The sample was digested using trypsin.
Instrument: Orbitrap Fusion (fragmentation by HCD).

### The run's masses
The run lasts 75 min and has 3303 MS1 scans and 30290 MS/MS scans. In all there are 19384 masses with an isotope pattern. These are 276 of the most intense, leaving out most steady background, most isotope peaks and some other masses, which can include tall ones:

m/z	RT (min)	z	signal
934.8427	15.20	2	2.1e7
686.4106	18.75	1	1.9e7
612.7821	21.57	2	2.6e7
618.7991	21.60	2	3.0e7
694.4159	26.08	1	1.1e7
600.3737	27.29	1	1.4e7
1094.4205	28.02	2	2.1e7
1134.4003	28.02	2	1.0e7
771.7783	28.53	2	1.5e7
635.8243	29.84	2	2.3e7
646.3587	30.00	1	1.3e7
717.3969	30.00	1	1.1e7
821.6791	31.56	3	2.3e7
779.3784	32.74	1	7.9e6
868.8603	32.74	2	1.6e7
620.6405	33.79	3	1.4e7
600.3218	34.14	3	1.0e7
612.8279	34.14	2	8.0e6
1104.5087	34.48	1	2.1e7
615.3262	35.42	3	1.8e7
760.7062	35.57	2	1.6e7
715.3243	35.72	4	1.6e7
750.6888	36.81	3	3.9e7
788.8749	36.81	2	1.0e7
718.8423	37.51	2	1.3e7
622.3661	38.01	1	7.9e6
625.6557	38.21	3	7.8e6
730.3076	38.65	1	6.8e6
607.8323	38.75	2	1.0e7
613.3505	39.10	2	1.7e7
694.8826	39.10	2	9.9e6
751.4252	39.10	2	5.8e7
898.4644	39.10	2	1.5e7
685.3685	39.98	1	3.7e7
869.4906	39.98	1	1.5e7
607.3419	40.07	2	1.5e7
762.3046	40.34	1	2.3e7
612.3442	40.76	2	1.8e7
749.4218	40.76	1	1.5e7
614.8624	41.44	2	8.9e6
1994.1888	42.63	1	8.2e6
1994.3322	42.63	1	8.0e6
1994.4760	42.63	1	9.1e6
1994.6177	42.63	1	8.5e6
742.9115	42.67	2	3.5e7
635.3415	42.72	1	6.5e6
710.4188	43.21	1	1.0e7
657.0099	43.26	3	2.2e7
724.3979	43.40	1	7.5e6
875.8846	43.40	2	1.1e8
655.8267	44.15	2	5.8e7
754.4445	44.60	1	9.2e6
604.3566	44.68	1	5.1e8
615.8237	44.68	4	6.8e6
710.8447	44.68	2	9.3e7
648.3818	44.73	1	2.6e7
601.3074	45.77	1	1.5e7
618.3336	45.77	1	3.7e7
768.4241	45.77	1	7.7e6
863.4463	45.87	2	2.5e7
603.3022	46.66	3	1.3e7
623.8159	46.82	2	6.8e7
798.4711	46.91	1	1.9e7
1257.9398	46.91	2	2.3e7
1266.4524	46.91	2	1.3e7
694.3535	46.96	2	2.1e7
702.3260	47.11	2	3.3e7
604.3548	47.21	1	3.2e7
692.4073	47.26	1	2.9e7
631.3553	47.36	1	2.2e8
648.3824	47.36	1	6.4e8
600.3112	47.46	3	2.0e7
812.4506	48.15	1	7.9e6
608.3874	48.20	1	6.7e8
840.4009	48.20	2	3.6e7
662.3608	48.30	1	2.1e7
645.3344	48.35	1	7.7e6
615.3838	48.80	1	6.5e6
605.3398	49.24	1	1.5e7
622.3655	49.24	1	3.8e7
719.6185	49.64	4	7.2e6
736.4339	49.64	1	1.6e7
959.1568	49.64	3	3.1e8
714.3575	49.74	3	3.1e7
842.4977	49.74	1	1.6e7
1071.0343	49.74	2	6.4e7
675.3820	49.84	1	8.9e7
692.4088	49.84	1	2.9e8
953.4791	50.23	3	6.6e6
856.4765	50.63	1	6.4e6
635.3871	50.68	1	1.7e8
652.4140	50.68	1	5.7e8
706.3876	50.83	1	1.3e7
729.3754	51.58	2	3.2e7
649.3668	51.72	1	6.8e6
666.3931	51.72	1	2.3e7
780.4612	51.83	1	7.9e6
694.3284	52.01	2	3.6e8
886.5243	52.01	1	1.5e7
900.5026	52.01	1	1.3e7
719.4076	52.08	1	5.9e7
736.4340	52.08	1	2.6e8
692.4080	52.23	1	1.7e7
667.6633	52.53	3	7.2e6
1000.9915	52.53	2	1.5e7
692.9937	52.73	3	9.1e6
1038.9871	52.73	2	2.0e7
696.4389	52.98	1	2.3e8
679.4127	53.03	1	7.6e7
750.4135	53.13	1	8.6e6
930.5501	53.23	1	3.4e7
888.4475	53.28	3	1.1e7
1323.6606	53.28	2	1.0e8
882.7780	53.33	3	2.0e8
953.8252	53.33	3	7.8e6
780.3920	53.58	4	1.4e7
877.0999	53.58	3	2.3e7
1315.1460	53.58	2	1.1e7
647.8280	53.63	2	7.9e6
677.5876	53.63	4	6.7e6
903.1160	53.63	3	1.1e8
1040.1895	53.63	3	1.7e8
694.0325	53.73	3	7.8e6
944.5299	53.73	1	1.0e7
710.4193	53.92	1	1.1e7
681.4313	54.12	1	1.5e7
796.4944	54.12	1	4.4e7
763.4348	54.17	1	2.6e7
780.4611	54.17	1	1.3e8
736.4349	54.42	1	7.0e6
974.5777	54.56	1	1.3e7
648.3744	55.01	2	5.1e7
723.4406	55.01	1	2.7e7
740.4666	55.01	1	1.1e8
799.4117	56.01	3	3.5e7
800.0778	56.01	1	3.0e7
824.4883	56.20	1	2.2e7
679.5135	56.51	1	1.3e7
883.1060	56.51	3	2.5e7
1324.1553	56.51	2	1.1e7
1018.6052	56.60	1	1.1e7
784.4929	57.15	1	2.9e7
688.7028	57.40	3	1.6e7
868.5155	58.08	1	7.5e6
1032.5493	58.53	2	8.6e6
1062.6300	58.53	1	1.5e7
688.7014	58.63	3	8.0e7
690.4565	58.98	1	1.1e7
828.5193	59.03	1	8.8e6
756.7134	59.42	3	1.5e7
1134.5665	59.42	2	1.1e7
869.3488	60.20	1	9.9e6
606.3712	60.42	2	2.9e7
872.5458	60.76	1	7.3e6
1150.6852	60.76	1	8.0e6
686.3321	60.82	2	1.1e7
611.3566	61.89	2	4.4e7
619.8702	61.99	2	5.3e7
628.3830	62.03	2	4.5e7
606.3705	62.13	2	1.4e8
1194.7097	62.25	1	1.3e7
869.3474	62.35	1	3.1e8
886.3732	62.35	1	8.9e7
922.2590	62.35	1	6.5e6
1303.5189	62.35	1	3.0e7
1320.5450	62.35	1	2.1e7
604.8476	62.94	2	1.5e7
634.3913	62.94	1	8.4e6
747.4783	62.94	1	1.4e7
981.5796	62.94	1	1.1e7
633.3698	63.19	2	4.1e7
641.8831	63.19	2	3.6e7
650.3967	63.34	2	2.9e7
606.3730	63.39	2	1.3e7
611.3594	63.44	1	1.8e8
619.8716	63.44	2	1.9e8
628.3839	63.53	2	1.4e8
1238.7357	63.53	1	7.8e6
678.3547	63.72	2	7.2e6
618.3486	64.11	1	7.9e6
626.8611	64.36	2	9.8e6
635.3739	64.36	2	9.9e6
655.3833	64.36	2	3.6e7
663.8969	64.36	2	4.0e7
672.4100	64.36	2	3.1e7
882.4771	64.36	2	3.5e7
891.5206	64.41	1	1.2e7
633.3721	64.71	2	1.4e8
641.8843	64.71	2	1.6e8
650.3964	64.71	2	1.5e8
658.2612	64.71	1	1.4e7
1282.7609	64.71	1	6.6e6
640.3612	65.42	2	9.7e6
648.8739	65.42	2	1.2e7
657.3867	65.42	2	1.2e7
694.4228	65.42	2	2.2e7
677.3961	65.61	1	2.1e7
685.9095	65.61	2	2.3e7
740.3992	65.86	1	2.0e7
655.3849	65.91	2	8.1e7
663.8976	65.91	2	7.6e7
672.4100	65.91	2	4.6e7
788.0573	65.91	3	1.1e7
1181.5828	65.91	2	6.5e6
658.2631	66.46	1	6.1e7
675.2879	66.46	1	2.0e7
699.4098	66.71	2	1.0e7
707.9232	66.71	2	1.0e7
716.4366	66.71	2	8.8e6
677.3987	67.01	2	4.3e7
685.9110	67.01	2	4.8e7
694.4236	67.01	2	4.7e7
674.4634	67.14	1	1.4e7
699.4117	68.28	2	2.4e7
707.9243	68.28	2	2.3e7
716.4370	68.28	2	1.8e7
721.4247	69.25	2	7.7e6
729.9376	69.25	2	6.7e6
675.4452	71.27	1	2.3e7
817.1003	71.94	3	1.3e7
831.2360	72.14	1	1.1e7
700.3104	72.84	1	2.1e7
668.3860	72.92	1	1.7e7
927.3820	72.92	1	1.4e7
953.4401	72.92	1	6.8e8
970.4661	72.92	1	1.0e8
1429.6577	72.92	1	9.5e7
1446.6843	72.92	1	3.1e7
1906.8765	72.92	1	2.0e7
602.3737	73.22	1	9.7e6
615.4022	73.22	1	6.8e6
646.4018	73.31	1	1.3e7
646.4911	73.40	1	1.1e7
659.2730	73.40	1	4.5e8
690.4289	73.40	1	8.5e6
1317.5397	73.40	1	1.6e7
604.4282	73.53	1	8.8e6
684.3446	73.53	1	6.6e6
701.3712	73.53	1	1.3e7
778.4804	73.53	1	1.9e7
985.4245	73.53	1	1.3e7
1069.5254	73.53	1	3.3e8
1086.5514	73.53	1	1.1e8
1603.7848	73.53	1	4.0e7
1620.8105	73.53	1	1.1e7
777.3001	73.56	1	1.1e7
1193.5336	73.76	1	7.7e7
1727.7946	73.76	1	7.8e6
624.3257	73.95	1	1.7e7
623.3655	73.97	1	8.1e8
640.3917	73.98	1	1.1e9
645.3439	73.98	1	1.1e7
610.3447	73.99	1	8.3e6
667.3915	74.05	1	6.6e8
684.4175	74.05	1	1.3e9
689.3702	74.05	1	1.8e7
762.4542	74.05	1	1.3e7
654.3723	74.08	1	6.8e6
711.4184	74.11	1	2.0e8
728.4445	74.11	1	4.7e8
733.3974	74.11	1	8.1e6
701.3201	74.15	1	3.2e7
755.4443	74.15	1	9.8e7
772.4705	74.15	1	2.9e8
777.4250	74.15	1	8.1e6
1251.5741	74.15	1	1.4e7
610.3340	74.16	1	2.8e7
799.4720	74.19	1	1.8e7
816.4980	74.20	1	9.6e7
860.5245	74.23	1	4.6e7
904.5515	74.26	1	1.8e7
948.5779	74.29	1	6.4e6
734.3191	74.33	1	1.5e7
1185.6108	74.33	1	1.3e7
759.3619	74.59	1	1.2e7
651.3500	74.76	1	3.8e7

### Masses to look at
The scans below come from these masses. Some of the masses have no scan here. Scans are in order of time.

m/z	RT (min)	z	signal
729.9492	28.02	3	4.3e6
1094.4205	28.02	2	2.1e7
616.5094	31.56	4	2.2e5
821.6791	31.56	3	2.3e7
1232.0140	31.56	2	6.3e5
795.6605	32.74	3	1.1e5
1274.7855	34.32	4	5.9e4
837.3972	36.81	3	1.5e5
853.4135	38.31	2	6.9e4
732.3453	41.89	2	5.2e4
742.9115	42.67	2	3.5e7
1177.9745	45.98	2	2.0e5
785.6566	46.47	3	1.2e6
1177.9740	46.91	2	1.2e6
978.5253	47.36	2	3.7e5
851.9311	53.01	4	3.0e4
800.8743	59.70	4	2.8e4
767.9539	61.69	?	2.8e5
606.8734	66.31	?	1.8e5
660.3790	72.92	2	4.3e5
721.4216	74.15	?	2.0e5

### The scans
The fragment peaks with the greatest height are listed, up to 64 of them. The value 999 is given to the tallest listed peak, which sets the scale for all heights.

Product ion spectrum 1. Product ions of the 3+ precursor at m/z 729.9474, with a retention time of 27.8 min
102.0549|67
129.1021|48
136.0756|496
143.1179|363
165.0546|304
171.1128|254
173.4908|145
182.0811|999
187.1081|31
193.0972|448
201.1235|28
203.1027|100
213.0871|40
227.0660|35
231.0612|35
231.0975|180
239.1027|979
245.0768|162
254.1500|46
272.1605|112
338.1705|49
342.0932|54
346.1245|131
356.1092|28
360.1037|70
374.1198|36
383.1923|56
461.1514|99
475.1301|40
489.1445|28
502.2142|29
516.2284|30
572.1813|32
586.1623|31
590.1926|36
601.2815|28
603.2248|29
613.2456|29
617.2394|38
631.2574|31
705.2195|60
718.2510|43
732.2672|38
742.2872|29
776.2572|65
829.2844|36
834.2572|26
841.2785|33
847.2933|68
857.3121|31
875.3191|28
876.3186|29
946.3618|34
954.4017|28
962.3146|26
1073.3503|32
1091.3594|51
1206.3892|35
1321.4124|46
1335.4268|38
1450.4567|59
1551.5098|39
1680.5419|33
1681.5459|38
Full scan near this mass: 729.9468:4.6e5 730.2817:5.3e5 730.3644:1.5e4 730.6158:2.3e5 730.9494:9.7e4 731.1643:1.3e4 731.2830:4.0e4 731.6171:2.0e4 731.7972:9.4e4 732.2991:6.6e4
Interpreted peaks:
m/z 182.0811: y1+ +Y
m/z 239.1027: y2+ +G
m/z 338.1705: y3+ +V
m/z 954.4017: y8+
m/z 171.1128: b2+ +AV
m/z 272.1605: b3+ +T
m/z 516.2284: b5+ +ED
m/z 631.2574: b6+ +D
m/z 875.3191: b8+ +ED
m/z 254.1500: b3-H2O+
m/z 383.1923: b4-H2O+
m/z 613.2456: b6-H2O+
m/z 742.2872: b7-H2O+
m/z 857.3121: b8-H2O+
m/z 143.1179: a2+
m/z 201.1235: internal-VT
m/z 203.1027: internal-TE-CO
m/z 213.0871: internal-TE-H2O
m/z 227.0660: internal-ED-H2O
m/z 231.0612: internal-DD
m/z 231.0975: internal-TE
m/z 245.0768: internal-ED
m/z 342.0932: internal-EDD-H2O
m/z 346.1245: internal-TED
m/z 356.1092: internal-EDE-H2O
m/z 360.1037: internal-EDD
m/z 374.1198: internal-EDE
m/z 461.1514: internal-TEDD
m/z 475.1301: internal-DDED
m/z 489.1445: internal-EDDE
m/z 502.2142: internal-KEDE
m/z 102.0549: imm. E
m/z 136.0756: imm. Y
m/z 876.3186: b8+ iso1
Peptide matches:
1) AVTEDDEDEDDDKEDEVGY	99%

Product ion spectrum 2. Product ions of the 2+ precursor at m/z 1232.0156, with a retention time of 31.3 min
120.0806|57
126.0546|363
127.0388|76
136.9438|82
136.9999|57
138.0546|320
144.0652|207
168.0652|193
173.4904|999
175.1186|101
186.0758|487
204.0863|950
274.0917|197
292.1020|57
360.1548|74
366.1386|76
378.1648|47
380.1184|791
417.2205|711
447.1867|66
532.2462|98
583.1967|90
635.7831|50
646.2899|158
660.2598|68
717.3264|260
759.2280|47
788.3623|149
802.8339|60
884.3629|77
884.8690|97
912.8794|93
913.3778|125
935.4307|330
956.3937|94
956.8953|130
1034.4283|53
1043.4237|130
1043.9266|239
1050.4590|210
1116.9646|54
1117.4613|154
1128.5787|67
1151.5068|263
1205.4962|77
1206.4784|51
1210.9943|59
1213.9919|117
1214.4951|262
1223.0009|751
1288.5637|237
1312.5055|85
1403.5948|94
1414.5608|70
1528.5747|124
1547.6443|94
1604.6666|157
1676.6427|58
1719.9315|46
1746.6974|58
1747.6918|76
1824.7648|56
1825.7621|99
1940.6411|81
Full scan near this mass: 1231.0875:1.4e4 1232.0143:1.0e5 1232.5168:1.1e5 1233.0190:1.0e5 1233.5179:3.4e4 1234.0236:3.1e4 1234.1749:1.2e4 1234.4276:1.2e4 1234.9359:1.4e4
Interpreted peaks:
m/z 175.1186: y1+ +R
m/z 417.2205: y4+ +GGQ
m/z 532.2462: y5+ +D
m/z 646.2899: y6+ +N
m/z 717.3264: y7+ +A
m/z 788.3623: y8+ +A
m/z 935.4307: y9+ +F
m/z 1050.4590: y10+ +D
m/z 1151.5068: y11+ +T
m/z 1288.5637: y12+ +H
m/z 1403.5948: y13+ +D
m/z 1547.6443: y15+ +GS
m/z 1604.6666: y16+ +G
m/z 802.8339: y16++
m/z 884.3629: y17++ +Y
m/z 1824.7648: y18+ +G
m/z 912.8794: y18++
m/z 956.3937: y19++ +S
m/z 1043.4237: y21++ +SS
m/z 1116.9646: y22++ +F
m/z 378.1648: b3+ +ETF
m/z 1312.5055: b13+
m/z 1528.5747: b15+ +TD
m/z 1746.6974: b17+ +FA
m/z 635.7831: y12-H2O++
m/z 1034.4283: y21-H2O++
m/z 360.1548: b3-H2O+
m/z 447.1867: b4-H2O+
m/z 1223.0009: p-H2O++
m/z 120.0806: imm. F
m/z 884.8690: y17++ iso1
m/z 913.3778: y18++ iso1
m/z 956.8953: y19++ iso1
m/z 1043.9266: y21++ iso1
m/z 1747.6918: b17+ iso1
m/z 1825.7621: y18+ iso1
Peptide matches:
1) ETFSSSGYGGSDHTDFAANDGGQR	99%

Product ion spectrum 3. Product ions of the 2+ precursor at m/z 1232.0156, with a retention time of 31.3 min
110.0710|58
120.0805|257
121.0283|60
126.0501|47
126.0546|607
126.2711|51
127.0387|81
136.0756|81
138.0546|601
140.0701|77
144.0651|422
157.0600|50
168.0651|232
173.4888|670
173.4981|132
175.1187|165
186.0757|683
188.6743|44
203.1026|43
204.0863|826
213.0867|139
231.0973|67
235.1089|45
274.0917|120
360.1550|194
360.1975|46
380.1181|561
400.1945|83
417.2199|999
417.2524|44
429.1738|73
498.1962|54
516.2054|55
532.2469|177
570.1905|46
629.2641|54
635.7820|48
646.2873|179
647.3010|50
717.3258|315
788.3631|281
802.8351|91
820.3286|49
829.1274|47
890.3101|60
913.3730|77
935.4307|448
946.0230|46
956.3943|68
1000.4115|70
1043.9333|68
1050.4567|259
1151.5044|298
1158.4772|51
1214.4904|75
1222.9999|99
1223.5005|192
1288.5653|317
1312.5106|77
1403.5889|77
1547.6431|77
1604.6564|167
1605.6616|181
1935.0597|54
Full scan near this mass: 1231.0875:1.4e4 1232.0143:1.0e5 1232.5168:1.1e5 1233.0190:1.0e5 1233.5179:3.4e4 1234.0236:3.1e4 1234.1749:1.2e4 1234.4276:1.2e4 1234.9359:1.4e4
The same precursor as scan 2 and at about the same time. Recurring here: that scan's y10+, y11+, y12+, y13+, y15+, y16+, y16++ and y19++.
Interpreted peaks:
m/z 175.1187: y1+ +R
m/z 360.1975: y3+ +GQ
m/z 417.2199: y4+ +G
m/z 532.2469: y5+ +D
m/z 646.2873: y6+ +N
m/z 717.3258: y7+ +A
m/z 788.3631: y8+ +A
m/z 935.4307: y9+ +F
m/z 1050.4567: y10+ +D
m/z 1151.5044: y11+ +T
m/z 1288.5653: y12+ +H
m/z 1403.5889: y13+ +D
m/z 1547.6431: y15+ +GS
m/z 1604.6564: y16+ +G
m/z 802.8351: y16++
m/z 956.3943: y19++ +SGY
m/z 231.0973: b2+ +ET
m/z 1312.5106: b13+
m/z 400.1945: y4-NH3+
m/z 629.2641: y6-NH3+
m/z 635.7820: y12-H2O++
m/z 1158.4772: y23-H2O++
m/z 213.0867: b2-H2O+
m/z 360.1550: b3-H2O+
m/z 203.1026: a2+
m/z 1222.9999: p-H2O++
m/z 1223.5005: p-NH3++
m/z 235.1089: internal-FS
m/z 110.0710: imm. H
m/z 120.0805: imm. F
m/z 136.0756: imm. Y
m/z 1605.6616: y16+ iso1
Peptide matches:
1) ETFSSSGYGGSDHTDFAANDGGQR	99%

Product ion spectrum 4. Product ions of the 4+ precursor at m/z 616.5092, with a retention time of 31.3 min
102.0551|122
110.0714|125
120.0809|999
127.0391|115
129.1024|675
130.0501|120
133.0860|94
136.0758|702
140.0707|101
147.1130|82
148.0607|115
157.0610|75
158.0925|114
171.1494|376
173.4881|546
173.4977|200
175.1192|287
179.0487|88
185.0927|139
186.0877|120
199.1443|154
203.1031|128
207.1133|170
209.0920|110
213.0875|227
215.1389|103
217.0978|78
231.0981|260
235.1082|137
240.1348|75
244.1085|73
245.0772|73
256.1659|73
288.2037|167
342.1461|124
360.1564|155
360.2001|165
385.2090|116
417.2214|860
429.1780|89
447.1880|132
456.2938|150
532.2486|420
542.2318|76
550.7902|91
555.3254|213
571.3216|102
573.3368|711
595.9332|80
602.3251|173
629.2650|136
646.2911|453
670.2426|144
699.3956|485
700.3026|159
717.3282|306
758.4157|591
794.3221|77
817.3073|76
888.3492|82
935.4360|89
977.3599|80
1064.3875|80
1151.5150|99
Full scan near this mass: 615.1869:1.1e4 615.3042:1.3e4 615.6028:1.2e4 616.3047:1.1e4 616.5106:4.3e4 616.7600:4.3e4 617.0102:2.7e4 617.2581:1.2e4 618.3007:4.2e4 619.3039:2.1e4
The same neutral mass as scan 2, at another charge and at about the same time. Shared peaks include that scan's y1+, y4+, y5+, y6+, y7+, y9+ and y11+.
Interpreted peaks:
m/z 175.1192: y1+ +R
m/z 360.2001: y3+ +GQ
m/z 417.2214: y4+ +G
m/z 532.2486: y5+ +D
m/z 646.2911: y6+ +N
m/z 717.3282: y7+ +A
m/z 935.4360: y9+ +FA
m/z 1151.5150: y11+ +TD
m/z 231.0981: b2+ +ET
m/z 158.0925: y1-NH3+
m/z 629.2650: y6-NH3+
m/z 700.3026: y7-NH3+
m/z 794.3221: y16-NH3++
m/z 213.0875: b2-H2O+
m/z 360.1564: b3-H2O+
m/z 447.1880: b4-H2O+
m/z 102.0551: a1+
m/z 203.1031: a2+
m/z 186.0877: internal-AN
m/z 207.1133: internal-FS-CO
m/z 217.0978: internal-FS-H2O
m/z 235.1082: internal-FS
m/z 110.0714: imm. H
m/z 120.0809: imm. F
m/z 136.0758: imm. Y
Peptide matches:
1) ETFSSSGYGGSDHTDFAANDGGQR	90%

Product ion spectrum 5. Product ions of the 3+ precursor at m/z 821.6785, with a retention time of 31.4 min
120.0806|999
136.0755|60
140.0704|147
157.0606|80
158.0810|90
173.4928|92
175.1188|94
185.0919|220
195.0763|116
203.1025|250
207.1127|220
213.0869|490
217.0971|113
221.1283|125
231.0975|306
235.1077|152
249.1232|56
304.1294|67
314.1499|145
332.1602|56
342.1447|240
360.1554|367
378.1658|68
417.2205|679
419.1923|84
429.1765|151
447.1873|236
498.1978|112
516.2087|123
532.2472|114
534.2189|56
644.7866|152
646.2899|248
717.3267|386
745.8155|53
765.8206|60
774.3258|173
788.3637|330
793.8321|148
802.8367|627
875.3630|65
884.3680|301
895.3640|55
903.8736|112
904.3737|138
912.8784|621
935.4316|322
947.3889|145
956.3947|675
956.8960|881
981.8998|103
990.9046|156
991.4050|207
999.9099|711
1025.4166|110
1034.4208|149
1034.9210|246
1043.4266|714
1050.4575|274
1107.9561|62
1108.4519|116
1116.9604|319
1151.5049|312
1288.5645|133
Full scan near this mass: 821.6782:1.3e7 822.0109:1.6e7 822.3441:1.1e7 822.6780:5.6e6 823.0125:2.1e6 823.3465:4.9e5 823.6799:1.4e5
The same neutral mass as scan 2, in a different charge state and at about the same time. Shared peaks include scan 2's y11+, y12+, y16++, y17++, y18++, y19++, y21++ and y22++.
Interpreted peaks:
m/z 175.1188: y1+ +R
m/z 417.2205: y4+ +GGQ
m/z 532.2472: y5+ +D
m/z 646.2899: y6+ +N
m/z 717.3267: y7+ +A
m/z 788.3637: y8+ +A
m/z 935.4316: y9+ +F
m/z 1050.4575: y10+ +D
m/z 1151.5049: y11+ +T
m/z 1288.5645: y12+ +H
m/z 644.7866: y12++
m/z 745.8155: y14++ +SD
m/z 774.3258: y15++ +G
m/z 802.8367: y16++ +G
m/z 884.3680: y17++ +Y
m/z 912.8784: y18++ +G
m/z 956.3947: y19++ +S
m/z 999.9099: y20++ +S
m/z 1043.4266: y21++ +S
m/z 1116.9604: y22++ +F
m/z 231.0975: b2+ +ET
m/z 378.1658: b3+ +F
m/z 793.8321: y16-H2O++
m/z 875.3630: y17-H2O++
m/z 903.8736: y18-H2O++
m/z 904.3737: y18-NH3++
m/z 947.3889: y19-H2O++
m/z 990.9046: y20-H2O++
m/z 991.4050: y20-NH3++
m/z 1034.4208: y21-H2O++
m/z 1034.9210: y21-NH3++
m/z 1107.9561: y22-H2O++
m/z 1108.4519: y22-NH3++
m/z 213.0869: b2-H2O+
m/z 360.1554: b3-H2O+
m/z 447.1873: b4-H2O+
m/z 534.2189: b5-H2O+
m/z 203.1025: a2+
m/z 207.1127: internal-FS-CO
m/z 217.0971: internal-FS-H2O
m/z 221.1283: internal-TF-CO
m/z 235.1077: internal-FS
m/z 249.1232: internal-TF
m/z 120.0806: imm. F
m/z 136.0755: imm. Y
m/z 956.8960: y19++ iso1
Peptide matches:
1) ETFSSSGYGGSDHTDFAANDGGQR	99%

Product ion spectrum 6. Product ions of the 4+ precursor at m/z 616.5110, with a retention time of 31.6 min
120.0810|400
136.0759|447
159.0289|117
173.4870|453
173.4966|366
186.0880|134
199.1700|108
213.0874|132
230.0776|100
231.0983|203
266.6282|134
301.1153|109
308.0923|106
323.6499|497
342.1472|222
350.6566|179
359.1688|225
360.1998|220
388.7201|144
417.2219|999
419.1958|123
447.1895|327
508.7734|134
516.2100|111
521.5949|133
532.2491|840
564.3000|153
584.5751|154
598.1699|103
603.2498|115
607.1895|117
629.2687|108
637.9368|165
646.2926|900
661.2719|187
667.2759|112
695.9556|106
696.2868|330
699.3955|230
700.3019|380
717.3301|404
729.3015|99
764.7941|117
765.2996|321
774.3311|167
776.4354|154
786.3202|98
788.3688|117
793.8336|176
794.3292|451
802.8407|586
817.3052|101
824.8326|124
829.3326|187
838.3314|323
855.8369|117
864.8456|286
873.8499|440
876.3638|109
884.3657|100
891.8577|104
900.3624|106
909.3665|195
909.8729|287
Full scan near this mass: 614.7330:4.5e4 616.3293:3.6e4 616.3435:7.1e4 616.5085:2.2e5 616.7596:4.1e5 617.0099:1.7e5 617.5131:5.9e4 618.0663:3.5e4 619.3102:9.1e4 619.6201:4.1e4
The same neutral mass as scan 5, in a different charge state and at about the same time. The peaks in common include scan 5's y4+, y5+, y6+, y7+, y8+, y15++, y16++ and y17++.
Interpreted peaks:
m/z 360.1998: y3+ +GQR
m/z 417.2219: y4+ +G
m/z 532.2491: y5+ +D
m/z 266.6282: y5++
m/z 646.2926: y6+ +N
m/z 323.6499: y6++
m/z 717.3301: y7+ +A
m/z 359.1688: y7++
m/z 788.3688: y8+ +A
m/z 774.3311: y15++
m/z 802.8407: y16++ +G
m/z 884.3657: y17++ +Y
m/z 637.9368: y19+++ +SG
m/z 695.9556: y21+++ +SS
m/z 231.0983: b2+ +ET
m/z 696.2868: b7+
m/z 764.7941: b15++
m/z 838.3314: b16++ +F
m/z 873.8499: b17++ +A
m/z 909.3665: b18++ +A
m/z 629.2687: y6-NH3+
m/z 700.3019: y7-NH3+
m/z 350.6566: y7-NH3++
m/z 793.8336: y16-H2O++
m/z 794.3292: y16-NH3++
m/z 213.0874: b2-H2O+
m/z 447.1895: b4-H2O+
m/z 829.3326: b16-H2O++
m/z 864.8456: b17-H2O++
m/z 900.3624: b18-H2O++
m/z 186.0880: internal-AN
m/z 230.0776: internal-ND
m/z 301.1153: internal-AND
m/z 120.0810: imm. F
m/z 136.0759: imm. Y
m/z 909.8729: b18++ iso1
Peptide matches:
1) ETFSSSGYGGSDHTDFAANDGGQR	99%

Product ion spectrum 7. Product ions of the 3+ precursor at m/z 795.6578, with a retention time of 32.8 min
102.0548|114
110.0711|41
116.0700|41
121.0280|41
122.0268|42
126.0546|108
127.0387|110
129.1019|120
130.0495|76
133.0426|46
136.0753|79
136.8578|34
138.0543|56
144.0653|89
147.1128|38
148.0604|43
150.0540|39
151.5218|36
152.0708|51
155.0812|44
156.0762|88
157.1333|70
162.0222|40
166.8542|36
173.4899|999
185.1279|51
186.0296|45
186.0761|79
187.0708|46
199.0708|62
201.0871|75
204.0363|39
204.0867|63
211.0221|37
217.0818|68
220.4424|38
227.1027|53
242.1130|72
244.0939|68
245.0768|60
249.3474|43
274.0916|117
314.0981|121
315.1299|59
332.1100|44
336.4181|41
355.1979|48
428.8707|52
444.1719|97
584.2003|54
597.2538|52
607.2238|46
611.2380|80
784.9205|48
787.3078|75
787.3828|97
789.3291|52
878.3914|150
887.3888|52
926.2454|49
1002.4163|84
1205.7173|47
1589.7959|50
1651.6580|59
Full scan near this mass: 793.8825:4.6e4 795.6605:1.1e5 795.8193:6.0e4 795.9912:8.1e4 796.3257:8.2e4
Interpreted peaks: -
Peptide matches: none found

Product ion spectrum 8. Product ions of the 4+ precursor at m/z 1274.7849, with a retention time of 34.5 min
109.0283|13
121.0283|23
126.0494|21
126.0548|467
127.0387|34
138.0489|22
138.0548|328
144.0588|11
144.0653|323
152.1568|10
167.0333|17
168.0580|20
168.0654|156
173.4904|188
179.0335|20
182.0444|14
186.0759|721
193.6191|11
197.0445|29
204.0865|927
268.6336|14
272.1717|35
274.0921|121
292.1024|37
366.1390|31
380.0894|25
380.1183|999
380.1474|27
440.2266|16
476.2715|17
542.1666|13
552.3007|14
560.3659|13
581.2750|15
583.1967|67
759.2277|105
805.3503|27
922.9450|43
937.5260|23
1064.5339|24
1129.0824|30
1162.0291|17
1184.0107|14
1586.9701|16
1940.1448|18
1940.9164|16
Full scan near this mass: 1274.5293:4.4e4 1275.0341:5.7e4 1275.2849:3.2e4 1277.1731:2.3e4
Interpreted peaks: -
Peptide matches: unassigned

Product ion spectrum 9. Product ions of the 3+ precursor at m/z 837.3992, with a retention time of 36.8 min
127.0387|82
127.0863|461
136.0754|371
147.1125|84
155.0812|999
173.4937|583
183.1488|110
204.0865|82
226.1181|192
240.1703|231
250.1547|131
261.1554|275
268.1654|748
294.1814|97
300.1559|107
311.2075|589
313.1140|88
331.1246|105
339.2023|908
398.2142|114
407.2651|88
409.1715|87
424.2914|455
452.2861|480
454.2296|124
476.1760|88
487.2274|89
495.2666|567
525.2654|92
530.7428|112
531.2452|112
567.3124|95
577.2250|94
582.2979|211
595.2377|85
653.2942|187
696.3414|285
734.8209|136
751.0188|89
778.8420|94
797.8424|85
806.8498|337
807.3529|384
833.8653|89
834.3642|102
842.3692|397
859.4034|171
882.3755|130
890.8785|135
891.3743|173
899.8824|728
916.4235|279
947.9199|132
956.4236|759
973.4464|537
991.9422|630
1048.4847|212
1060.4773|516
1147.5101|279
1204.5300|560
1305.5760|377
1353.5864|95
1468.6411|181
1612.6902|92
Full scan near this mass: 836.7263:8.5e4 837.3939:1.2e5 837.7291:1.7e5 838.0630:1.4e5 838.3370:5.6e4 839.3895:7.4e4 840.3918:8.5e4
Interpreted peaks:
m/z 1060.4773: y10+
m/z 530.7428: y10++
m/z 1147.5101: y11+ +S
m/z 1204.5300: y12+ +G
m/z 1305.5760: y13+ +T
m/z 653.2942: y13++
m/z 531.2452: y10++ iso1
Peptide matches:
1) HNPSIGEGSVGGLTGSLSASGSHMDR	60%

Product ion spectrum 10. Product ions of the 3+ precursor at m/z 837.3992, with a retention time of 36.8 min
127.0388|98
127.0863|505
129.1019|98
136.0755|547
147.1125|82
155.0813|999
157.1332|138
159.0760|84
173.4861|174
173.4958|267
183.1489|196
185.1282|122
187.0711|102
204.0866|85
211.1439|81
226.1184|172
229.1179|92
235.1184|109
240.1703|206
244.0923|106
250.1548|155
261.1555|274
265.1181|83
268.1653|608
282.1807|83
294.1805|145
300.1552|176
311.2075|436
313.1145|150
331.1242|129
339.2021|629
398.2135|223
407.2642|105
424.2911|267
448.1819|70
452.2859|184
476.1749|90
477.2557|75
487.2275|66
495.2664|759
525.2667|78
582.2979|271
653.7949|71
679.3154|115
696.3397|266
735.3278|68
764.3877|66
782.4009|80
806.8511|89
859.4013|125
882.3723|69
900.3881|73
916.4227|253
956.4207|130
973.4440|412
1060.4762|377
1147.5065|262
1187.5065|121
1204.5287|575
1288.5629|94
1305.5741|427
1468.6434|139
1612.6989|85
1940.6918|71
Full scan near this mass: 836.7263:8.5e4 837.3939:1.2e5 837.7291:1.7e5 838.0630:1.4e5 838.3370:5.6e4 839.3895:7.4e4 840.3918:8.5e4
Interpreted peaks:
m/z 1060.4762: y10+
m/z 1147.5065: y11+ +S
m/z 1204.5287: y12+ +G
m/z 1305.5741: y13+ +T
m/z 1187.5065: y12-NH3+
Peptide matches:
1) HNPSIGEGSVGGLTGSLSASGSHMDR	60%

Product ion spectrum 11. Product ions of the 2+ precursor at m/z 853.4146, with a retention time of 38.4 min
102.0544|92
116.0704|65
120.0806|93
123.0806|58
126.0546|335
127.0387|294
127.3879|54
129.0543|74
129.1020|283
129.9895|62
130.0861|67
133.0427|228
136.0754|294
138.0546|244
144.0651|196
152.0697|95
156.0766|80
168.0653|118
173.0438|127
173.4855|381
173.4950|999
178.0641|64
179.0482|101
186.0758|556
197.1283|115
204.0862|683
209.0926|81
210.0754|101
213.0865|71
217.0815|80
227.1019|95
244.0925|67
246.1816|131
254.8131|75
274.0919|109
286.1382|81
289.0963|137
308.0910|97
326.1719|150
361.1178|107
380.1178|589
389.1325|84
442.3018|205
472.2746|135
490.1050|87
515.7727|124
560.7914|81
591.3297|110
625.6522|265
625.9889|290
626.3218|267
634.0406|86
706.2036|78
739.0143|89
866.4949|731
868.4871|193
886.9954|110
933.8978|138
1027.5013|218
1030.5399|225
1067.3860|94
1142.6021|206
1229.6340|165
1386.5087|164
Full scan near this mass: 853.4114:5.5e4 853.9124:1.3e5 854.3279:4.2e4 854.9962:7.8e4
Interpreted peaks:
m/z 246.1816: y2+ +VK
m/z 442.3018: y4+ +PV
m/z 866.4949: y8+
m/z 1142.6021: y10+ +FE
m/z 1229.6340: y11+ +S
m/z 129.1020: y1-H2O+
m/z 130.0861: y1-NH3+
m/z 102.0544: imm. E
m/z 120.0806: imm. F
m/z 133.0427: imm. C(cam)
Peptide matches:
1) STC[Carbamidomethyl]QSFEPPETPVVK	75%

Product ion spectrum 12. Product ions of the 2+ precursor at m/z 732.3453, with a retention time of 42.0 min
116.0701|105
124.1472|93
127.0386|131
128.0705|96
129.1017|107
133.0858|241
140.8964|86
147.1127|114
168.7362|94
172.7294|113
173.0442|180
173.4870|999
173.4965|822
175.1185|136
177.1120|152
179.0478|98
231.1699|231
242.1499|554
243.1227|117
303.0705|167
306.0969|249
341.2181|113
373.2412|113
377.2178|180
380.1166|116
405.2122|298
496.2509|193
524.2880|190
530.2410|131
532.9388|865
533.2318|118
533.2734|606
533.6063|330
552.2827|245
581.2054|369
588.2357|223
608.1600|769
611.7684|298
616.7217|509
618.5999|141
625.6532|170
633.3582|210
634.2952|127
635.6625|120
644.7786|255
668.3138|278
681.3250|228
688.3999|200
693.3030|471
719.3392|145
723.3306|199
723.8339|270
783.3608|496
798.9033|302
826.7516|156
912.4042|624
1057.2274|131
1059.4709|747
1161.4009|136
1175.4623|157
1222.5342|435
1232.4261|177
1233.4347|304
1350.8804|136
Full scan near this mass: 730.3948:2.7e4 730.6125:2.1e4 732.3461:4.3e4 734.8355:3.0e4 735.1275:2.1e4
Interpreted peaks:
m/z 175.1185: y1+ +R
m/z 496.2509: y4+ +GTY
m/z 783.3608: y7+ +GTE
m/z 912.4042: y8+ +E
m/z 1059.4709: y9+ +F
m/z 530.2410: y9++
m/z 1222.5342: y10+ +Y
m/z 611.7684: y10++
m/z 668.3138: y11++ +L
m/z 242.1499: b3+ +GAL
m/z 405.2122: b4+ +Y
m/z 552.2827: b5+ +F
m/z 681.3250: b6+ +E
m/z 377.2178: a4+
m/z 524.2880: a5+
m/z 723.3306: p-H2O++
m/z 723.8339: p-NH3++
Peptide matches:
1) GALYFEGTEGTYR	99%

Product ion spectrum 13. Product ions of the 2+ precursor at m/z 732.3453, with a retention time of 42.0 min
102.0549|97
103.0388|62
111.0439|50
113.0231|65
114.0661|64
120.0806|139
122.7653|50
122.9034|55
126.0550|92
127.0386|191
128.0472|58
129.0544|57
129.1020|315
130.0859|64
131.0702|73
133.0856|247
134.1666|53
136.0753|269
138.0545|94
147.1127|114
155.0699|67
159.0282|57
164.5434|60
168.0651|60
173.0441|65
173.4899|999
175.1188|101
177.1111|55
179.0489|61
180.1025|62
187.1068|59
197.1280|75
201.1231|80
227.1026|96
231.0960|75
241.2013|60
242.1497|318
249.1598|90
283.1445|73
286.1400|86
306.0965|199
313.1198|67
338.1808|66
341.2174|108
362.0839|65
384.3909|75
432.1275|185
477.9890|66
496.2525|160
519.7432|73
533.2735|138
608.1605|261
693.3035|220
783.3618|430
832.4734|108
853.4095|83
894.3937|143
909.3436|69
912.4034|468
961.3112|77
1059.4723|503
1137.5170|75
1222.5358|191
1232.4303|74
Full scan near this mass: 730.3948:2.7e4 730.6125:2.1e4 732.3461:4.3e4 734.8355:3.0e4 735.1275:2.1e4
Same precursor as scan 12 and at about the same time. Shared peaks include scan 12's b3+, y1+, y4+, y7+, y8+, y9+ and y10+.
Interpreted peaks:
m/z 175.1188: y1+ +R
m/z 338.1808: y2+ +Y
m/z 496.2525: y4+ +GT
m/z 783.3618: y7+ +GTE
m/z 912.4034: y8+ +E
m/z 1059.4723: y9+ +F
m/z 1222.5358: y10+ +Y
m/z 242.1497: b3+ +GAL
m/z 894.3937: y8-H2O+
m/z 102.0549: imm. E
m/z 120.0806: imm. F
m/z 136.0753: imm. Y
Peptide matches:
1) GALYFEGTEGTYR	99%

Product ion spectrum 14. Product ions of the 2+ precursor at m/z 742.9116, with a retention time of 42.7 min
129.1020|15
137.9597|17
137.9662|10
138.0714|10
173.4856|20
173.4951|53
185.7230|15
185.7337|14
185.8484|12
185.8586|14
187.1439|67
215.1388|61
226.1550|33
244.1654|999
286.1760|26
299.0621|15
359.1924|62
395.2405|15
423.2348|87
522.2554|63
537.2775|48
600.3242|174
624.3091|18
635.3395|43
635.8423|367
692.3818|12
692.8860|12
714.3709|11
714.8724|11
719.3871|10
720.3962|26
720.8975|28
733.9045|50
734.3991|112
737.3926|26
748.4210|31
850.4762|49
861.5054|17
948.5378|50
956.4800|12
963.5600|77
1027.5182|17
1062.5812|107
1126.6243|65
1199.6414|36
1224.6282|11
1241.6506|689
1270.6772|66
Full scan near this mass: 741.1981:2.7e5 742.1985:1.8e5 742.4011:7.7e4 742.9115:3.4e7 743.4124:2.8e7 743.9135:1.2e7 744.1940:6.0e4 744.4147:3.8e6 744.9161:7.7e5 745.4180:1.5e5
Interpreted peaks:
m/z 244.1654: y2+ +PK
m/z 359.1924: y3+ +D
m/z 522.2554: y4+ +Y
m/z 635.3395: y5+ +I
m/z 748.4210: y6+ +L
m/z 861.5054: y7+ +L
m/z 948.5378: y8+ +S
m/z 1062.5812: y9+ +N
m/z 1199.6414: y10+ +H
m/z 600.3242: y10++
m/z 1270.6772: y11+ +A
m/z 635.8423: y11++
m/z 692.3818: y12++ +I
m/z 215.1388: b2+ +TI
m/z 286.1760: b3+ +A
m/z 423.2348: b4+ +H
m/z 537.2775: b5+ +N
m/z 624.3091: b6+ +S
m/z 737.3926: b7+ +L
m/z 850.4762: b8+ +L
m/z 963.5600: b9+ +I
m/z 1126.6243: b10+ +Y
m/z 1241.6506: b11+ +D
m/z 129.1020: y1-H2O+
m/z 226.1550: y2-H2O+
m/z 719.3871: b7-H2O+
m/z 1224.6282: b11-NH3+
m/z 187.1439: a2+
m/z 395.2405: a4+
m/z 733.9045: p-H2O++
m/z 734.3991: p-NH3++
m/z 692.8860: y12++ iso1
Peptide matches:
1) TIAHNSLLIYDPK	99%

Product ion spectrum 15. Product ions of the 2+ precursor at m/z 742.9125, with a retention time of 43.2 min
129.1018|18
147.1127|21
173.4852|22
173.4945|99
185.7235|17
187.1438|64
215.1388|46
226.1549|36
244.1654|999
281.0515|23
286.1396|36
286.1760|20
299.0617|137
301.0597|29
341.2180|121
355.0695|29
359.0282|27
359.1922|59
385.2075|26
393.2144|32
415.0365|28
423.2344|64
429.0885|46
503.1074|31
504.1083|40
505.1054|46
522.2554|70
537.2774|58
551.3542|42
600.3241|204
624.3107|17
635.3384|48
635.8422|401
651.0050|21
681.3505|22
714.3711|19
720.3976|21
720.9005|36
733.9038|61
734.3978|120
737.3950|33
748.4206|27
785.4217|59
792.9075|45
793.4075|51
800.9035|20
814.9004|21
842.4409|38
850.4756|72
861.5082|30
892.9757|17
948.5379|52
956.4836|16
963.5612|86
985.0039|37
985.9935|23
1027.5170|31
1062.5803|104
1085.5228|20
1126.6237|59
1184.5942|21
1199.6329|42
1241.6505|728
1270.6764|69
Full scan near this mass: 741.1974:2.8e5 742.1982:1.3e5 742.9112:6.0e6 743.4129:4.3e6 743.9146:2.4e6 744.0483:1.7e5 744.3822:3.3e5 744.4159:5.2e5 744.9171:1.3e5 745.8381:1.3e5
The same precursor as scan 14 and at about the same time. Shared peaks include scan 14's y6+, y7+, y8+, y9+, y10+, y10++, y11+ and y11++.
Interpreted peaks:
m/z 147.1127: y1+ +K
m/z 244.1654: y2+ +P
m/z 359.1922: y3+ +D
m/z 522.2554: y4+ +Y
m/z 635.3384: y5+ +I
m/z 748.4206: y6+ +L
m/z 861.5082: y7+ +L
m/z 948.5379: y8+ +S
m/z 1062.5803: y9+ +N
m/z 1199.6329: y10+ +H
m/z 600.3241: y10++
m/z 1270.6764: y11+ +A
m/z 635.8422: y11++
m/z 215.1388: b2+ +TI
m/z 286.1760: b3+ +A
m/z 423.2344: b4+ +H
m/z 537.2774: b5+ +N
m/z 624.3107: b6+ +S
m/z 737.3950: b7+ +L
m/z 850.4756: b8+ +L
m/z 963.5612: b9+ +I
m/z 1126.6237: b10+ +Y
m/z 1241.6505: b11+ +D
m/z 129.1018: y1-H2O+
m/z 226.1549: y2-H2O+
m/z 187.1438: a2+
m/z 733.9038: p-H2O++
m/z 734.3978: p-NH3++
Peptide matches:
1) TIAHNSLLIYDPK	99%

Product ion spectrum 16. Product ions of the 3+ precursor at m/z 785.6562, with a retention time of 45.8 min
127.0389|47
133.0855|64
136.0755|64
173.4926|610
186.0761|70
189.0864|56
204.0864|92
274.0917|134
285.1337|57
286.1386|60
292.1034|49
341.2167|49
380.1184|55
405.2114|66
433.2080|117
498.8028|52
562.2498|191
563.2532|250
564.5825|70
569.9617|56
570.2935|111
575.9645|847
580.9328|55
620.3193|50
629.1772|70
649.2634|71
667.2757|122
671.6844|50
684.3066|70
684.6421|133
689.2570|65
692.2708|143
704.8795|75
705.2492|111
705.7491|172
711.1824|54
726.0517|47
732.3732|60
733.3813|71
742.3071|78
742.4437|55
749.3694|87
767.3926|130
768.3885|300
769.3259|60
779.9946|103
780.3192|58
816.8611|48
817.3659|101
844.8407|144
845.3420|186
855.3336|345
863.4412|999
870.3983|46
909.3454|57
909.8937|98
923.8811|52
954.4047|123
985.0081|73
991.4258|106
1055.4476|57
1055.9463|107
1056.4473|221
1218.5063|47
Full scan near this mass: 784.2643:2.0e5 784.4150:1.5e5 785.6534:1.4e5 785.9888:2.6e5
Interpreted peaks:
m/z 692.2708: y6+
m/z 855.3336: y7+ +Y
m/z 954.4047: y8+ +V
m/z 1055.4476: y9+ +T
m/z 1218.5063: y10+ +Y
m/z 844.8407: y14++
m/z 667.2757: b6+
m/z 909.3454: y15-H2O++
m/z 649.2634: b6-H2O+
m/z 136.0755: imm. Y
m/z 845.3420: y14++ iso1
Peptide matches:
1) GDVFTM[Oxidation]PEDEYTVYDDGEEK	90%

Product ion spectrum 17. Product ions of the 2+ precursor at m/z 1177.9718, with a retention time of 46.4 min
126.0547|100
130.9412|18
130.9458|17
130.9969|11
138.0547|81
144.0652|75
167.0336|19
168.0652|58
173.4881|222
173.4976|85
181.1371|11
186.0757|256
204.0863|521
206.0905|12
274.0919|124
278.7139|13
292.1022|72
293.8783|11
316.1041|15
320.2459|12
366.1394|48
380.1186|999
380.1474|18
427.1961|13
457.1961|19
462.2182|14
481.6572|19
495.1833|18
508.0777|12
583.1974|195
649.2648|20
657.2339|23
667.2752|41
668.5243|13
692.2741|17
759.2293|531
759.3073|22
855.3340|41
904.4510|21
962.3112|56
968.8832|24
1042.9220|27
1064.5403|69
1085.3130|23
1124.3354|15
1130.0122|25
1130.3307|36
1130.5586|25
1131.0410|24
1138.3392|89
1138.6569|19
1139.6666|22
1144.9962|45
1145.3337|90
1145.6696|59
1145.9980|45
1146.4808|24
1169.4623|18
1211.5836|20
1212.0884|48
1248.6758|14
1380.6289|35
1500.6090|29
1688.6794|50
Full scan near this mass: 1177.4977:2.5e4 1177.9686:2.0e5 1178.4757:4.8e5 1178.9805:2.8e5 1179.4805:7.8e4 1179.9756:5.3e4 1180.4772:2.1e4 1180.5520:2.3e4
The same neutral mass as scan 16, at another charge. The peaks in common include scan 16's b6+, y6+ and y7+.
Interpreted peaks:
m/z 462.2182: y4+
m/z 692.2741: y6+ +DD
m/z 855.3340: y7+ +Y
m/z 1688.6794: y14+
m/z 968.8832: y16++ +TM[Oxidation]
m/z 667.2752: b6+
m/z 1500.6090: b13+
m/z 649.2648: b6-H2O+
m/z 1169.4623: p-NH3++
Peptide matches:
1) GDVFTM[Oxidation]PEDEYTVYDDGEEK	90%

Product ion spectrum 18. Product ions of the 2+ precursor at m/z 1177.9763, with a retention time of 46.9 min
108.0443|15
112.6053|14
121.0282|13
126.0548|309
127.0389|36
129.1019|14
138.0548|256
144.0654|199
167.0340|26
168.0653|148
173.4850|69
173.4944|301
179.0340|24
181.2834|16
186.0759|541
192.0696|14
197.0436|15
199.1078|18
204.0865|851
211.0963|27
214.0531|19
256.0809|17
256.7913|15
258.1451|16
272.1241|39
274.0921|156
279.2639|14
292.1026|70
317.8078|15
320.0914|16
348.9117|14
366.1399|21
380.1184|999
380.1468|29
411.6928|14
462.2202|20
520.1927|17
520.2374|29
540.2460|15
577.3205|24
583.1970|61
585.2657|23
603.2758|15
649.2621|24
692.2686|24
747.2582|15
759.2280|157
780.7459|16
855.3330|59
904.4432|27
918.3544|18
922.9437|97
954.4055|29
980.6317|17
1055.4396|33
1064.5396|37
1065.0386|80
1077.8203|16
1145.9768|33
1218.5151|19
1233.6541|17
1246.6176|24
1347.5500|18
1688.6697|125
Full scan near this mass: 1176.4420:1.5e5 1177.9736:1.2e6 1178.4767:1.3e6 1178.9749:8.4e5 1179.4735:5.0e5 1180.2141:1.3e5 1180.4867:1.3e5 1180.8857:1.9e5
Same neutral mass as scan 16, in a different charge state. The peaks in common include that scan's y6+, y7+, y8+, y9+ and y10+.
Interpreted peaks:
m/z 462.2202: y4+
m/z 692.2686: y6+ +DD
m/z 855.3330: y7+ +Y
m/z 954.4055: y8+ +V
m/z 1055.4396: y9+ +T
m/z 1218.5151: y10+ +Y
m/z 1347.5500: y11+ +E
m/z 1688.6697: y14+ +PED
m/z 918.3544: y15++ +M[Oxidation]
m/z 272.1241: b3+ +GDV
m/z 520.2374: b5+ +FT
m/z 129.1019: y1-H2O+
m/z 258.1451: y2-H2O+
m/z 603.2758: b6-CH4SO+
m/z 649.2621: b6-H2O+
m/z 1145.9768: p-CH4SO++
Peptide matches:
1) GDVFTM[Oxidation]PEDEYTVYDDGEEK	90%

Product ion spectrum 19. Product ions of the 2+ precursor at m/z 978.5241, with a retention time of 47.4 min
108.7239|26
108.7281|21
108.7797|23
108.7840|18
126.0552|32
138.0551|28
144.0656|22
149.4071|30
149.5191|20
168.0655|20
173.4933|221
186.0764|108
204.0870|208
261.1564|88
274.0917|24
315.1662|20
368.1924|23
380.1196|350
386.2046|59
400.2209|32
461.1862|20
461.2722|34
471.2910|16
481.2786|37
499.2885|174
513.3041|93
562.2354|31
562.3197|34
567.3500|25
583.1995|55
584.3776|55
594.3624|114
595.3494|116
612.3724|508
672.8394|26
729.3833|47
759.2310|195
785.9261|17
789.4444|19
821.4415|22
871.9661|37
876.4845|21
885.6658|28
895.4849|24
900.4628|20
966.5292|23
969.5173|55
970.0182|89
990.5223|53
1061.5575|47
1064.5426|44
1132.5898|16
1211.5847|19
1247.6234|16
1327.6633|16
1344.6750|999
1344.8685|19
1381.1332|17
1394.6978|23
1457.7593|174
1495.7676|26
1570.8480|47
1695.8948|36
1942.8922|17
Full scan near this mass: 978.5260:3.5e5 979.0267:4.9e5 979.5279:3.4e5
Interpreted peaks:
m/z 261.1564: y3+ +GGK
m/z 461.2722: y5+ +SI
m/z 562.3197: y6+ +T
m/z 789.4444: y8+ +NI
m/z 876.4845: y9+ +S
m/z 990.5223: y10+ +N
m/z 1061.5575: y11+ +A
m/z 1132.5898: y12+ +A
m/z 1247.6234: y13+ +D
m/z 1344.6750: y14+ +P
m/z 672.8394: y14++
m/z 1457.7593: y15+ +L
m/z 729.3833: y15++
m/z 1570.8480: y16+ +L
m/z 785.9261: y16++
m/z 821.4415: y17++ +A
m/z 871.9661: y18++ +T
m/z 315.1662: b3+ +VNT
m/z 386.2046: b4+ +A
m/z 499.2885: b5+ +L
m/z 612.3724: b6+ +L
m/z 895.4849: b9+ +PDA
m/z 966.5292: b10+ +A
m/z 1495.7676: b15+
m/z 1695.8948: b17+ +SI
m/z 1327.6633: y14-NH3+
m/z 368.1924: b4-H2O+
m/z 481.2786: b5-H2O+
m/z 594.3624: b6-H2O+
m/z 595.3494: b6-NH3+
m/z 471.2910: a5+
m/z 584.3776: a6+
m/z 969.5173: p-H2O++
m/z 970.0182: p-NH3++
m/z 400.2209: internal-NTAL
Peptide matches:
1) VNTALLPDAANSNITSIGGK	99%

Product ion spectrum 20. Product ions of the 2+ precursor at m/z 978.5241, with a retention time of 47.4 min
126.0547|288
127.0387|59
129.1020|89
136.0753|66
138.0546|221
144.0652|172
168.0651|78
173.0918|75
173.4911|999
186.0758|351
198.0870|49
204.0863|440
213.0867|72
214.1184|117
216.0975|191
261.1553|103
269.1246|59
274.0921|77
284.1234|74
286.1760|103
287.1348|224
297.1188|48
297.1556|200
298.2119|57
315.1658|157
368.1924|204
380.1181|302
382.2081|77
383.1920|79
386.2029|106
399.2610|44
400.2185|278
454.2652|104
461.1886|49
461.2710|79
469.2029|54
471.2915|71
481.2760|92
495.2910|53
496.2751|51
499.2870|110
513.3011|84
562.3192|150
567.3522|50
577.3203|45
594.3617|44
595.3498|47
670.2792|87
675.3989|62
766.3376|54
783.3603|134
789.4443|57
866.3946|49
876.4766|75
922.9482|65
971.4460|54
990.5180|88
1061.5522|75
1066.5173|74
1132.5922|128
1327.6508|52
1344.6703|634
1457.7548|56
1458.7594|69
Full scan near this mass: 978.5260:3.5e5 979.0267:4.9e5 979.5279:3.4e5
Same precursor as scan 19 and at about the same time. The peaks in common include that scan's y6+, y8+, y9+, y10+, y11+, y12+, y14+ and y15+.
Interpreted peaks:
m/z 261.1553: y3+ +GGK
m/z 461.2710: y5+ +SI
m/z 562.3192: y6+ +T
m/z 675.3989: y7+ +I
m/z 789.4443: y8+ +N
m/z 876.4766: y9+ +S
m/z 990.5180: y10+ +N
m/z 1061.5522: y11+ +A
m/z 1132.5922: y12+ +A
m/z 1344.6703: y14+ +PD
m/z 1457.7548: y15+ +L
m/z 214.1184: b2+ +VN
m/z 315.1658: b3+ +T
m/z 386.2029: b4+ +A
m/z 499.2870: b5+ +L
m/z 129.1020: y1-H2O+
m/z 1327.6508: y14-NH3+
m/z 297.1556: b3-H2O+
m/z 368.1924: b4-H2O+
m/z 481.2760: b5-H2O+
m/z 594.3617: b6-H2O+
m/z 595.3498: b6-NH3+
m/z 471.2915: a5+
m/z 269.1246: internal-NTA-H2O
m/z 284.1234: internal-PDA
m/z 286.1760: internal-TAL
m/z 287.1348: internal-NTA
m/z 298.2119: internal-ALL
m/z 399.2610: internal-TALL
m/z 400.2185: internal-NTAL
m/z 469.2029: internal-PDAAN
m/z 1458.7594: y15+ iso1
Peptide matches:
1) VNTALLPDAANSNITSIGGK	99%

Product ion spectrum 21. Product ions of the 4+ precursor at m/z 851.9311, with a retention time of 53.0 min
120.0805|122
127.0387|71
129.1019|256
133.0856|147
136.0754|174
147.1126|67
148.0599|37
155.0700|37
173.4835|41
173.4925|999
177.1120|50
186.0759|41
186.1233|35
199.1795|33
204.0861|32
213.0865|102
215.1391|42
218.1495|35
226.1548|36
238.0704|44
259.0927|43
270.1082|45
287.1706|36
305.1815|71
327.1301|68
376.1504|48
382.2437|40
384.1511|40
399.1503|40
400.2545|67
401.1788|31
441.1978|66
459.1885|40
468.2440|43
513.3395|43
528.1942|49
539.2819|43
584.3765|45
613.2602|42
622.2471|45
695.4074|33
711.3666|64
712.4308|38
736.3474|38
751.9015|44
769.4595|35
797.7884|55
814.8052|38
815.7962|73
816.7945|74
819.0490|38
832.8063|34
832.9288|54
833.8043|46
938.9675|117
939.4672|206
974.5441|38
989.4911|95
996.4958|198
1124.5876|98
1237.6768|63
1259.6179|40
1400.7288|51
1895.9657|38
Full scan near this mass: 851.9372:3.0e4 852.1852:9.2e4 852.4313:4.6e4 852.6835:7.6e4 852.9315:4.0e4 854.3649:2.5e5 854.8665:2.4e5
Interpreted peaks:
m/z 147.1126: y1+ +K
m/z 218.1495: y2+ +A
m/z 305.1815: y3+ +S
m/z 468.2440: y4+ +Y
m/z 539.2819: y5+ +A
m/z 711.3666: y7+ +TA
m/z 939.4672: y9+ +DI
m/z 996.4958: y10+ +G
m/z 1124.5876: y11+ +K
m/z 1237.6768: y12+ +L
m/z 1400.7288: y13+ +Y
m/z 832.9288: y15++ +YT
m/z 938.9675: y17++ +PD
m/z 989.4911: y18++ +T
m/z 287.1706: b3+ +TGK
m/z 400.2545: b4+ +I
m/z 513.3395: b5+ +L
m/z 584.3765: b6+ +A
m/z 712.4308: b7+ +Q
m/z 769.4595: b8+ +G
m/z 129.1019: y1-H2O+
m/z 382.2437: b4-H2O+
m/z 695.4074: b7-NH3+
m/z 270.1082: internal-GPD
m/z 327.1301: internal-PDN
m/z 376.1504: internal-PDY
m/z 384.1511: internal-GPDN
m/z 120.0805: imm. F
m/z 136.0754: imm. Y
Peptide matches:
1) TGKILAQGFGPDNQTPDYTYLKGDITAAYSAK	99%

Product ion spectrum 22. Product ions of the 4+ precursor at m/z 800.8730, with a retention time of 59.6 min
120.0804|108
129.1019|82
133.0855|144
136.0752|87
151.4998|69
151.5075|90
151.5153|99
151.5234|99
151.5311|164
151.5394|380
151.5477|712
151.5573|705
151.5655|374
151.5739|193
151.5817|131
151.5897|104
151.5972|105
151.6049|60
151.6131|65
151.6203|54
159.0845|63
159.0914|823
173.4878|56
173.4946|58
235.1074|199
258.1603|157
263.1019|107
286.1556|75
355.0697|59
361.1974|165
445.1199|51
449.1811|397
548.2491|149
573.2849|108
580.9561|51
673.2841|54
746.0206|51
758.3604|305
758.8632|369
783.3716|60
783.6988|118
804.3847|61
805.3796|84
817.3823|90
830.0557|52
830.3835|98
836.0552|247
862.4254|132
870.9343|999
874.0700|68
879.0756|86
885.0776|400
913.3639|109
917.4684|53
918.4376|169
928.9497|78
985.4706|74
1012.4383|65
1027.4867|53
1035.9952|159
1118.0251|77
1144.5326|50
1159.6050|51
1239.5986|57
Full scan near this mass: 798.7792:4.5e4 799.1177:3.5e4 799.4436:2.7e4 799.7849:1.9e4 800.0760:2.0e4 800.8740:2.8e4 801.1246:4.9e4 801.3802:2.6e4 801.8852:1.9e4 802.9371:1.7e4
Interpreted peaks:
m/z 361.1974: y2+ +WR
m/z 573.2849: y9++
m/z 758.3604: y13++
m/z 870.9343: y15++ +PK
m/z 580.9561: y15+++
m/z 985.4706: y17++ +ND
m/z 1035.9952: y18++ +T
m/z 783.3716: y20+++ +NY
m/z 836.0552: y22+++ +GT
m/z 885.0776: y23+++ +F
m/z 263.1019: b2+ +DF
m/z 449.1811: b3+ +W
m/z 548.2491: b4+ +V
m/z 862.4254: y15-NH3++
m/z 1027.4867: y18-NH3++
m/z 235.1074: a2+
m/z 258.1603: internal-WV-CO
m/z 286.1556: internal-WV
m/z 120.0804: imm. F
m/z 136.0752: imm. Y
m/z 159.0914: imm. W
m/z 758.8632: y13++ iso1
m/z 783.6988: y20+++ iso1
Peptide matches:
1) DFWVFGTNYTNDPKPGTDEALERGEWR	90%

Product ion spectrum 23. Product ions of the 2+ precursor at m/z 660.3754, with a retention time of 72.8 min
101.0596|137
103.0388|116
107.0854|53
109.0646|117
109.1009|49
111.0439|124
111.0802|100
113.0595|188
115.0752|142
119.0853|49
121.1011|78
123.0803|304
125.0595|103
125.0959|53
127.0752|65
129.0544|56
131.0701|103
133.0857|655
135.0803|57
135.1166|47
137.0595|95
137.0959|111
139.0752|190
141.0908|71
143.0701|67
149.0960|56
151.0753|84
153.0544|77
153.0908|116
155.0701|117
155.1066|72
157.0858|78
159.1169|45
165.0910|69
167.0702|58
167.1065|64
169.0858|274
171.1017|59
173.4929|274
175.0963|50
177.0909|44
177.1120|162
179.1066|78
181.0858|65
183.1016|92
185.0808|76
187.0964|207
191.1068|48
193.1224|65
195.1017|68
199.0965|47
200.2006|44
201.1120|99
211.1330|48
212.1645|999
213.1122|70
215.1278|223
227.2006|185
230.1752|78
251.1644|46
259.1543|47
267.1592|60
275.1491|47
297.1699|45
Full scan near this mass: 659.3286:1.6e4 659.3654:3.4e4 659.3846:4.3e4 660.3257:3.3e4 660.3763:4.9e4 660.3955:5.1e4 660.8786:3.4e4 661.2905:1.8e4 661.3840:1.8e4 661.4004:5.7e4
Interpreted peaks: -
Peptide matches: no peptide assigned

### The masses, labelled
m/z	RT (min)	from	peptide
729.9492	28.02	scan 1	AVTEDDEDEDDDKEDEVGY
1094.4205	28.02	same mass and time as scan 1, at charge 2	AVTEDDEDEDDDKEDEVGY
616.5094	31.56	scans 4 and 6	ETFSSSGYGGSDHTDFAANDGGQR
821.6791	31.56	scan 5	ETFSSSGYGGSDHTDFAANDGGQR
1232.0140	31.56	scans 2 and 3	ETFSSSGYGGSDHTDFAANDGGQR
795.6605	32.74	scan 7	no label
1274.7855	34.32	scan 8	no label
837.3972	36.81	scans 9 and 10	HNPSIGEGSVGGLTGSLSASGSHMDR (uncertain)
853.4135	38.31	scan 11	STC[Carbamidomethyl]QSFEPPETPVVK (uncertain)
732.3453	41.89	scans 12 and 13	GALYFEGTEGTYR
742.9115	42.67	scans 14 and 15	TIAHNSLLIYDPK
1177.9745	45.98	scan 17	GDVFTM[Oxidation]PEDEYTVYDDGEEK
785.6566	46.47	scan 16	GDVFTM[Oxidation]PEDEYTVYDDGEEK
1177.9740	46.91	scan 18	GDVFTM[Oxidation]PEDEYTVYDDGEEK
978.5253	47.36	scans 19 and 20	VNTALLPDAANSNITSIGGK
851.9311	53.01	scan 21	TGKILAQGFGPDNQTPDYTYLKGDITAAYSAK
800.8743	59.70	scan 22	DFWVFGTNYTNDPKPGTDEALERGEWR
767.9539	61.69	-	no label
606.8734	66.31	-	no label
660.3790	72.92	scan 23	no label
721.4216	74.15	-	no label